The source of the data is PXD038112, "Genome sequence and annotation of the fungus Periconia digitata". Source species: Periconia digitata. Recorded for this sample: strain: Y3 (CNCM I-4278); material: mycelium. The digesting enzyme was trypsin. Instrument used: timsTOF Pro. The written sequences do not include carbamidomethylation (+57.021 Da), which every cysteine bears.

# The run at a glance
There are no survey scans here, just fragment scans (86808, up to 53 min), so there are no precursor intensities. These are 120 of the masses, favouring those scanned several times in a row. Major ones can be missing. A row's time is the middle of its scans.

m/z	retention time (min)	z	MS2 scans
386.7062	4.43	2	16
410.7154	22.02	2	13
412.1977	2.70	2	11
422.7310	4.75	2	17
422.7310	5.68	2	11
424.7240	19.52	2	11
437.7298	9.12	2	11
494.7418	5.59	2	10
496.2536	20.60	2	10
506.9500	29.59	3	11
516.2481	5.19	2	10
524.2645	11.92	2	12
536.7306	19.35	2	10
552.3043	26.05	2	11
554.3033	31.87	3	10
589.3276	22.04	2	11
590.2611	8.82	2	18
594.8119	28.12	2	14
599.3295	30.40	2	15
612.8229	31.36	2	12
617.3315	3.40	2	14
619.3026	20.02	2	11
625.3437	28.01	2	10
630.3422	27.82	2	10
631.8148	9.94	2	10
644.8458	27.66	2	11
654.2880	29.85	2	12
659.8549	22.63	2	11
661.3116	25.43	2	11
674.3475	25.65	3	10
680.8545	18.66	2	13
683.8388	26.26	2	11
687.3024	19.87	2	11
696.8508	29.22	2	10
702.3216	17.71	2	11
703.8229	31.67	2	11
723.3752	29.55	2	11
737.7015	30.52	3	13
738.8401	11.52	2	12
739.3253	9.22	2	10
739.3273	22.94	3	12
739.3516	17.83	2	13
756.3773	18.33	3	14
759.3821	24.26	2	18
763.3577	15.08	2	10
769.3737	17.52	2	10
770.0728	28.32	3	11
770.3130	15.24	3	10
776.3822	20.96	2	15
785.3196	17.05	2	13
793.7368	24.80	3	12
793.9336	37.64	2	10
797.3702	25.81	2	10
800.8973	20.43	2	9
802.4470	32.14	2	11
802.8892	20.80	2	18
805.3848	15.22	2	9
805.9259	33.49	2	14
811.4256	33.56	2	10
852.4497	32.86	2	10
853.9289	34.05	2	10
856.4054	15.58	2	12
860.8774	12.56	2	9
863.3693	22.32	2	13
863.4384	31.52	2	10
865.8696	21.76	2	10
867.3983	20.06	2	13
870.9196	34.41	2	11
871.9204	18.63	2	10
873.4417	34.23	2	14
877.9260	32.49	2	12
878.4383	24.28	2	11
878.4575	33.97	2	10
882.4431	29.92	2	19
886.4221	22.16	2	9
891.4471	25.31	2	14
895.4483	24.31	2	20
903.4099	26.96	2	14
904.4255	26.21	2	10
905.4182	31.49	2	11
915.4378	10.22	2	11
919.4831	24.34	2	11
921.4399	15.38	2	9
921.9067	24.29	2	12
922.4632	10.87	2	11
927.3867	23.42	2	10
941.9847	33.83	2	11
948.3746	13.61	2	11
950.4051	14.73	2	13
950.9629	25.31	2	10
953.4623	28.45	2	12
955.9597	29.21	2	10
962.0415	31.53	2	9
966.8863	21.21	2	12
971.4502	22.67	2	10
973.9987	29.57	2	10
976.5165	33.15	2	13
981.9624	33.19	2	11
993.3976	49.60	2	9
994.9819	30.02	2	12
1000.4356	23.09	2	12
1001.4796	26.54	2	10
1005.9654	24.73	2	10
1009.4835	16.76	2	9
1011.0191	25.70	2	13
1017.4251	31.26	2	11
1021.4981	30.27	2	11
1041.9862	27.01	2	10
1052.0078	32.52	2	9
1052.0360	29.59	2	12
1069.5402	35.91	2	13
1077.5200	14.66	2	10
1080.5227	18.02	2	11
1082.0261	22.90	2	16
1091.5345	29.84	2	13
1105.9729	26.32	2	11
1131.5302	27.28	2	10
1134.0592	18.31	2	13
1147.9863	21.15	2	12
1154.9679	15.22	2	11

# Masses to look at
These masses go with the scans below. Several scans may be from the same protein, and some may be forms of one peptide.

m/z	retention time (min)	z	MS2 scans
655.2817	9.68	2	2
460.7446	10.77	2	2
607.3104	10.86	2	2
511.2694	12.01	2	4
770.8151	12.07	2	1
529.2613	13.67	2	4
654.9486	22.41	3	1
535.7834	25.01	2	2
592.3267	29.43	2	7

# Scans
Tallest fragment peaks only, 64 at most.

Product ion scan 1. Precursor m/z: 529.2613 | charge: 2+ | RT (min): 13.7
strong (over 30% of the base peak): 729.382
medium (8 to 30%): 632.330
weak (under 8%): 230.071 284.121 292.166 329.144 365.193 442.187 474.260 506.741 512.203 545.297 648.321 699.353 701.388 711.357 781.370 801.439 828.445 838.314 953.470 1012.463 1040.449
What each peak is: y4 474.260 | y5 +A 545.297 | y6 +S 632.330 | y7 +P 729.382 | y7(2+) 365.193 | y8 +V 828.445 | b2 +ND 230.071 | b3 +V 329.144 | internal-PSAGE 442.187
Call: NDVPSAGEIR [almost certain, 99%]
From: NADH dehydrogenase [ubiquinone] iron-sulfur protein 5 (PDIGIT_LOCUS6102, A0A9W4XPW6)

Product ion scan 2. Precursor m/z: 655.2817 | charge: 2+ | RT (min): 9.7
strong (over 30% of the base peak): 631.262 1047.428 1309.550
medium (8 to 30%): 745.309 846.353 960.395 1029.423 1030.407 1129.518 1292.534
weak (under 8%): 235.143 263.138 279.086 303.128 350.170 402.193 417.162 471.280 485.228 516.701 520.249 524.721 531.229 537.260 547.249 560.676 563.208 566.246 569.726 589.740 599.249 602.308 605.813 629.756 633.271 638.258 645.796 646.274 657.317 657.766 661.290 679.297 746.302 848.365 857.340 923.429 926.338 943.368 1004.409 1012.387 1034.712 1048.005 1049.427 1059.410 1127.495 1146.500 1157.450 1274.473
What each peak is: y5 631.262 | y6 +N 745.309 | y7 +T 846.353 | y8 +N 960.395 | y9 +S 1047.428 | y10 +V 1146.500 | b2 +YV 263.138 | b3 +S 350.170 | b6 +NTN 679.297 | y8-NH3 943.368 | y9-H2O 1029.423 | y9-NH3 1030.407 | b5-H2O 547.249 | b6-H2O 661.290 | a2 235.143 | precursor-H2O(2+) 646.274 | precursor 1309.550 | internal-SNT 303.128 | internal-VSNT 402.193
Call: YVSNTNPEDDR [almost certain, 99%]
From: NADH dehydrogenase [ubiquinone] iron-sulfur protein 5 (PDIGIT_LOCUS6102, A0A9W4XPW6)

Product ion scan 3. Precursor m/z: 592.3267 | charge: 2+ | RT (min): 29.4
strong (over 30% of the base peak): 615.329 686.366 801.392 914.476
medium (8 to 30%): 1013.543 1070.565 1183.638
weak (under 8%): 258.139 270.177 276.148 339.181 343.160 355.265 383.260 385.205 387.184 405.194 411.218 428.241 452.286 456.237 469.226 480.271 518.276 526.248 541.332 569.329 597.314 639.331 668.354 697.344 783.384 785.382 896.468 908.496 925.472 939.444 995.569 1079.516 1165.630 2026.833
What each peak is: y3 +EEK 405.194 | y4 +L 518.276 | y5 +P 615.329 | y6 +A 686.366 | y7 +D 801.392 | y8 +L 914.476 | y9 +V 1013.543 | y10 +G 1070.565 | b3 +LGV 270.177 | b4 +L 383.260 | b6 +DA 569.329 | b9 +PLE 908.496 | y2-H2O 258.139 | y3-H2O 387.184 | y5-H2O 597.314 | y6-H2O 668.354 | y7-H2O 783.384 | y8-H2O 896.468 | a4 355.265 | a6 541.332 | internal-GVLD 385.205 | internal-APLE 411.218 | internal-PLEE 469.226
Call: LGVLDAPLEEK [almost certain, 99%]
From: NADH dehydrogenase [ubiquinone] iron-sulfur protein 5 (PDIGIT_LOCUS6102, A0A9W4XPW6)

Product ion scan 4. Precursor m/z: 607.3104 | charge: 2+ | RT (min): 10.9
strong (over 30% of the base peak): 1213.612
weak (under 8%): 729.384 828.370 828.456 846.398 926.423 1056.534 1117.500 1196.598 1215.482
What each peak is: y7 729.384 | y8 +V 828.456 | b9 926.423
Call: RNDVPSAGEIR [highly likely, 90%]
From: NADH dehydrogenase [ubiquinone] iron-sulfur protein 5 (PDIGIT_LOCUS6102, A0A9W4XPW6)

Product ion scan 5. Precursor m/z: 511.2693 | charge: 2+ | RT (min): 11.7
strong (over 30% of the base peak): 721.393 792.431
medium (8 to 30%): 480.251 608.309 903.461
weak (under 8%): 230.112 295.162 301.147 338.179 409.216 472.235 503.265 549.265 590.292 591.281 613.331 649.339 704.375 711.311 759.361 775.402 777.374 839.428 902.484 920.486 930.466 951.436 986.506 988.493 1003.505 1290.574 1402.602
What each peak is: y2 +YR 338.179 | y3 +A 409.216 | y4 +A 480.251 | y5 +Q 608.309 | y6 +L 721.393 | y7 +A 792.431 | y8 +Q 920.486 | b2 +TQ 230.112 | b3 +A 301.147 | b6 +LQA 613.331 | y5-NH3 591.281 | y7-NH3 775.402 | y8-NH3 903.461
Call: TQALQAAYR [almost certain, 99%]
From: NADH dehydrogenase [ubiquinone] iron-sulfur protein 5 (PDIGIT_LOCUS6102, A0A9W4XPW6)

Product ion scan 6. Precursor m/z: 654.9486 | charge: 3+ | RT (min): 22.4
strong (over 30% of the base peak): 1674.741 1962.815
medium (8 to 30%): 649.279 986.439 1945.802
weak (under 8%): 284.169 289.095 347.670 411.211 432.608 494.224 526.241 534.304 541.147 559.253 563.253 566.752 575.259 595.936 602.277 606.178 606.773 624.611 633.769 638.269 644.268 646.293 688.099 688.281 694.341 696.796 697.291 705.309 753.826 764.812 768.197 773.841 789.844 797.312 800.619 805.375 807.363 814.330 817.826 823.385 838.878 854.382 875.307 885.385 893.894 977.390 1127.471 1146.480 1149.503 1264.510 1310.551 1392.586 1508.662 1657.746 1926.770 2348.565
What each peak is: y2 +HK 284.169 | y4 +LH 534.304 | y5 +C 694.341 | y5(2+) 347.670 | y6 +E 823.385 | y7 +Y 986.439 | y8 +Y 1149.503 | y8(2+) 575.259 | y9 +D 1264.510 | y10(2+) +E 697.291 | y11(2+) +L 753.826 | y13 +PA 1674.741 | b2 +CQ 289.095 | b7 814.330 | b8 +Y 977.390 | y6-H2O 805.375 | y8-NH3(2+) 566.752 | y10-H2O(2+) 688.281 | y13-NH3 1657.746 | b7-NH3 797.312 | precursor-NH3(3+) 649.279 | precursor 1962.815
Call: CQPALEDYYECLHHK [almost certain, 99%]
From: NADH dehydrogenase [ubiquinone] iron-sulfur protein 5 (PDIGIT_LOCUS6102, A0A9W4XPW6)

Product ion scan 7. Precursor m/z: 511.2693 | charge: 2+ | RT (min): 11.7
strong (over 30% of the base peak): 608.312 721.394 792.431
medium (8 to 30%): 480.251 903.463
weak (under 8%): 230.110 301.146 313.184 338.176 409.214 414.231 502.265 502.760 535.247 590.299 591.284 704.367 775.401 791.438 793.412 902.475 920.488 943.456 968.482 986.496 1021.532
Same precursor as scan 5 and at about the same time. The peaks in common include scan 5's b3, y2, y3, y4, y5, y6, y7 and y8.
What each peak is: y2 +YR 338.176 | y3 +A 409.214 | y4 +A 480.251 | y5 +Q 608.312 | y6 +L 721.394 | y7 +A 792.431 | y8 +Q 920.488 | b2 +TQ 230.110 | b3 +A 301.146 | b4 +L 414.231 | y5-NH3 591.284 | y6-NH3 704.367 | y7-NH3 775.401 | y8-NH3 903.463 | precursor-H2O(2+) 502.265 | precursor-NH3(2+) 502.760 | precursor 1021.532 | internal-QAL 313.184
Call: TQALQAAYR [almost certain, 99%]
From: NADH dehydrogenase [ubiquinone] iron-sulfur protein 5 (PDIGIT_LOCUS6102, A0A9W4XPW6)

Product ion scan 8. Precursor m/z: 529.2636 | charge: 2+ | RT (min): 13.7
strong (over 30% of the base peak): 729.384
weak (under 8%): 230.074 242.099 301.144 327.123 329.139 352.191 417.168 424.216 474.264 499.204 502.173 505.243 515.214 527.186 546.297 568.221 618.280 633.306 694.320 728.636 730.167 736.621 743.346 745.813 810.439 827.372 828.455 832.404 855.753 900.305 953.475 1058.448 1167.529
The same precursor as scan 1 and at about the same time. The peaks in common include scan 1's b2, b3, y4, y7 and y8.
What each peak is: y4 474.264 | y7 +PSA 729.384 | y8 +V 828.455 | b2 +ND 230.074 | b3 +V 329.139 | y8-H2O 810.439 | a3 301.144
Call: NDVPSAGEIR [highly likely, 90%]
From: NADH dehydrogenase [ubiquinone] iron-sulfur protein 5 (PDIGIT_LOCUS6102, A0A9W4XPW6)

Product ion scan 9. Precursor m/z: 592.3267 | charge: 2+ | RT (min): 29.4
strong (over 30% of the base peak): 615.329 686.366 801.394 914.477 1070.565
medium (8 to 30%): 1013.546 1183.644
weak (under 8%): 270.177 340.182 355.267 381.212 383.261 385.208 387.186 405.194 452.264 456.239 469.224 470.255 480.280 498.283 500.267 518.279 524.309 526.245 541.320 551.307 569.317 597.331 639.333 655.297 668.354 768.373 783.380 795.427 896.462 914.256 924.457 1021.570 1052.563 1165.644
Same precursor as scan 3 and at about the same time. Recurring here: that scan's y3, y4, y5, y6, y7, y8, y9 and y10.
What each peak is: y3 +EEK 405.194 | y4 +L 518.279 | y5 +P 615.329 | y6 +A 686.366 | y7 +D 801.394 | y8 +L 914.477 | y9 +V 1013.546 | y10 +G 1070.565 | b3 +LGV 270.177 | b4 +L 383.261 | b5 +D 498.283 | b6 +A 569.317 | y3-H2O 387.186 | y4-H2O 500.267 | y6-H2O 668.354 | y7-H2O 783.380 | y8-H2O 896.462 | y10-H2O 1052.563 | b5-H2O 480.280 | b6-H2O 551.307 | a4 355.267 | precursor 1183.644 | internal-PLE 340.182 | internal-GVLD 385.208 | internal-PLEE 469.224
Call: LGVLDAPLEEK [almost certain, 99%]
From: NADH dehydrogenase [ubiquinone] iron-sulfur protein 5 (PDIGIT_LOCUS6102, A0A9W4XPW6)

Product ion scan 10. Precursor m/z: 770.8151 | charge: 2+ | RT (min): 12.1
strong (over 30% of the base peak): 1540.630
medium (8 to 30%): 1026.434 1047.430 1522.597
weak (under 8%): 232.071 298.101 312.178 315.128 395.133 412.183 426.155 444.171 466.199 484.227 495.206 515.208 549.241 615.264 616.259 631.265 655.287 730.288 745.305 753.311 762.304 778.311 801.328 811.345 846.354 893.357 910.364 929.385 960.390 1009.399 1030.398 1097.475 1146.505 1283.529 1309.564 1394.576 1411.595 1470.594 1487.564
Compared with scan 2, the neutral mass is about 231.07 Da heavier. Recurring here: that scan's y5, y6, y7, y8, y9 and y10. Moved by the same mass: scan 2's b6 to 910.364 (b8 here).
What each peak is: y5 631.265 | y6 +N 745.305 | y7 +T 846.354 | y8 +N 960.390 | y9 +S 1047.430 | y10 +V 1146.505 | y11 +Y 1309.564 | y11(2+) 655.287 | b2 +AC 232.071 | b3 +Y 395.133 | b8 910.364 | y9-NH3 1030.398 | y9-H2O(2+) 515.208 | b7-H2O 778.311 | b8-NH3 893.357 | precursor-NH3(2+) 762.304 | precursor 1540.630
Call: ACYVSNTNPEDDR [almost certain, 99%]
From: NADH dehydrogenase [ubiquinone] iron-sulfur protein 5 (PDIGIT_LOCUS6102, A0A9W4XPW6)

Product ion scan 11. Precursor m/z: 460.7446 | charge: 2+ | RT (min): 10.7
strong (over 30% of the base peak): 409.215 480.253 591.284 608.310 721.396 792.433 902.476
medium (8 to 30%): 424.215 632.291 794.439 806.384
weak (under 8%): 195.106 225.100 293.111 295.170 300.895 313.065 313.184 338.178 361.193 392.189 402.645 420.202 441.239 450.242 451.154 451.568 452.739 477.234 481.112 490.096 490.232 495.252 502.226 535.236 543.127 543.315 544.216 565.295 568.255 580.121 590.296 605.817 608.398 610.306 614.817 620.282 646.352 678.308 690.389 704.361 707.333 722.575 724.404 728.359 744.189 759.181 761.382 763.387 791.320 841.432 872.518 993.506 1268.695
Relative to scan 5, this peptide measures about 101.05 Da lighter. Recurring here: scan 5's y2, y3, y4, y5, y6 and y7.
What each peak is: y2 +YR 338.178 | y3 +A 409.215 | y4 +A 480.253 | y5 +Q 608.310 | y6 +L 721.396 | y6(2+) 361.193 | y7 +A 792.433 | b3 +QAL 313.184 | b4 +Q 441.239 | y3-NH3 392.189 | y5-NH3 591.284 | y6-NH3 704.361 | b3-H2O 295.170 | b4-NH3 424.215 | b5-NH3 495.252 | b6-H2O 565.295 | b7-H2O 728.359
Call: QALQAAYR [almost certain, 99%]
From: NADH dehydrogenase [ubiquinone] iron-sulfur protein 5 (PDIGIT_LOCUS6102, A0A9W4XPW6)

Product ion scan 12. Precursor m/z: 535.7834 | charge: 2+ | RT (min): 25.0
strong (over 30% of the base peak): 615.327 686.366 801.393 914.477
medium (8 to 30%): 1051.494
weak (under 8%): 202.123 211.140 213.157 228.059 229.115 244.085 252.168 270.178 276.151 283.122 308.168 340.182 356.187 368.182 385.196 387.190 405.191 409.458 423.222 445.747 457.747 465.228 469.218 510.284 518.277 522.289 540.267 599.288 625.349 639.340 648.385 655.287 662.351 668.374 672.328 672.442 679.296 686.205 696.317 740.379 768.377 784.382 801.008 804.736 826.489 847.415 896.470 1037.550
Against scan 3, this peptide measures about 113.09 Da lighter. Shared peaks include scan 3's y3, y4, y5, y6, y7 and y8. Moved by the same mass: that scan's b4 to 270.178 (b3 here).
What each peak is: y2 +EK 276.151 | y3 +E 405.191 | y4 +L 518.277 | y5 +P 615.327 | y5(2+) 308.168 | y6 +A 686.366 | y7 +D 801.393 | y8 +L 914.477 | y8(2+) 457.747 | b3 +GVL 270.178 | y3-H2O 387.190 | y8-H2O 896.470 | b3-H2O 252.168 | internal-PL 211.140 | internal-VL 213.157 | internal-LD 229.115 | internal-PLE 340.182
Call: GVLDAPLEEK [almost certain, 99%]
From: NADH dehydrogenase [ubiquinone] iron-sulfur protein 5 (PDIGIT_LOCUS6102, A0A9W4XPW6)

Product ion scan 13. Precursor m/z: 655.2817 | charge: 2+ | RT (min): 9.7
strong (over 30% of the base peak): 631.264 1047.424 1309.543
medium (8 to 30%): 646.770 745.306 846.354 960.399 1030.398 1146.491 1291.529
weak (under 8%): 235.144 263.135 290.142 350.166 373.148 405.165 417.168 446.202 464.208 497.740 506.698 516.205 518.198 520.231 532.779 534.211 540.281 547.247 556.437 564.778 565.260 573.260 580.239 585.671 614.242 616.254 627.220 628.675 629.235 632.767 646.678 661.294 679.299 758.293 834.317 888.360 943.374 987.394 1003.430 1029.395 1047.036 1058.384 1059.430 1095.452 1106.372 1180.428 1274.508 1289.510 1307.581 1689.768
Same precursor as scan 2 and at about the same time. The peaks in common include scan 2's b3, b6, y5, y6, y7, y8, y9 and y10.
What each peak is: y2 +DR 290.142 | y3 +D 405.165 | y4 +E 534.211 | y5 +P 631.264 | y6 +N 745.306 | y7 +T 846.354 | y8 +N 960.399 | y9 +S 1047.424 | y10 +V 1146.491 | b2 +YV 263.135 | b3 +S 350.166 | b4 +N 464.208 | b5 +T 565.260 | b6 +N 679.299 | y4-H2O 516.205 | y5-NH3 614.242 | y8-NH3 943.374 | y9-H2O 1029.395 | y9-NH3 1030.398 | b4-H2O 446.202 | b5-H2O 547.247 | b6-H2O 661.294 | b8-NH3 888.360 | a2 235.144 | precursor-NH3(2+) 646.770 | internal-SNTN 417.168
Call: YVSNTNPEDDR [almost certain, 99%]
From: NADH dehydrogenase [ubiquinone] iron-sulfur protein 5 (PDIGIT_LOCUS6102, A0A9W4XPW6)

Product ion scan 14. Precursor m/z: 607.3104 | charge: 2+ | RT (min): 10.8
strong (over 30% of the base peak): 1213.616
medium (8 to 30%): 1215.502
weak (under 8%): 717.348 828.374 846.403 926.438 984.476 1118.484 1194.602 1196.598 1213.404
What each peak is: b9 926.438
Call: RNDVPSAGEIR [about even, 60%] / other [about even, 40%]
From: NADH dehydrogenase [ubiquinone] iron-sulfur protein 5 (PDIGIT_LOCUS6102, A0A9W4XPW6), if the peptide is right

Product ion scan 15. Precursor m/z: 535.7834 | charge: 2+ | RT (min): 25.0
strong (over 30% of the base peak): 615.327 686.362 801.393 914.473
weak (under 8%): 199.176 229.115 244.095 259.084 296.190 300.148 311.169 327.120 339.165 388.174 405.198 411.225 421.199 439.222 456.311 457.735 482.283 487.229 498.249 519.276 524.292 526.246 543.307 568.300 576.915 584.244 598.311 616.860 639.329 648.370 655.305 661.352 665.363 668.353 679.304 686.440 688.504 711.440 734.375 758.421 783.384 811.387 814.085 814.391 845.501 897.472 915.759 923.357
The same precursor as scan 12 and at about the same time. Shared peaks include scan 12's y3, y5, y6, y7, y8 and y8(2+).
What each peak is: y3 +EEK 405.198 | y5 +PL 615.327 | y6 +A 686.362 | y7 +D 801.393 | y8 +L 914.473 | y8(2+) 457.735 | y3-NH3 388.174 | y5-NH3 598.311 | y6-H2O 668.353 | y7-H2O 783.384 | b7-H2O 648.370 | internal-LD 229.115
Call: GVLDAPLEEK [almost certain, 99%]
From: NADH dehydrogenase [ubiquinone] iron-sulfur protein 5 (PDIGIT_LOCUS6102, A0A9W4XPW6)

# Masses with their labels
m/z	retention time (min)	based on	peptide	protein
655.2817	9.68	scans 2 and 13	YVSNTNPEDDR	NADH dehydrogenase [ubiquinone] iron-sulfur protein 5 (A0A9W4XPW6)
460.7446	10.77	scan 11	QALQAAYR	NADH dehydrogenase [ubiquinone] iron-sulfur protein 5 (A0A9W4XPW6)
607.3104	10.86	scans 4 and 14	RNDVPSAGEIR	NADH dehydrogenase [ubiquinone] iron-sulfur protein 5 (A0A9W4XPW6)
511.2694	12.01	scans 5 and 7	TQALQAAYR	NADH dehydrogenase [ubiquinone] iron-sulfur protein 5 (A0A9W4XPW6)
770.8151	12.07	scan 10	ACYVSNTNPEDDR	NADH dehydrogenase [ubiquinone] iron-sulfur protein 5 (A0A9W4XPW6)
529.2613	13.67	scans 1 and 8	NDVPSAGEIR	NADH dehydrogenase [ubiquinone] iron-sulfur protein 5 (A0A9W4XPW6)
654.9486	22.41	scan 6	CQPALEDYYECLHHK	NADH dehydrogenase [ubiquinone] iron-sulfur protein 5 (A0A9W4XPW6)
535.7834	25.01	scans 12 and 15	GVLDAPLEEK	NADH dehydrogenase [ubiquinone] iron-sulfur protein 5 (A0A9W4XPW6)
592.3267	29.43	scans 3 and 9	LGVLDAPLEEK	NADH dehydrogenase [ubiquinone] iron-sulfur protein 5 (A0A9W4XPW6)

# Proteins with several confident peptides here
- Scans 1, 2, 3, 4, 5, 6, 7, 8, 9, 10, 11, 12, 13 and 15: 9 peptides of NADH dehydrogenase [ubiquinone] iron-sulfur protein 5 (PDIGIT_LOCUS6102, A0A9W4XPW6). These scans cover residues 22-34, 39-53, 59-67, 75-85 and 87-97 of its 111 residues. Scan 14 may belong here too.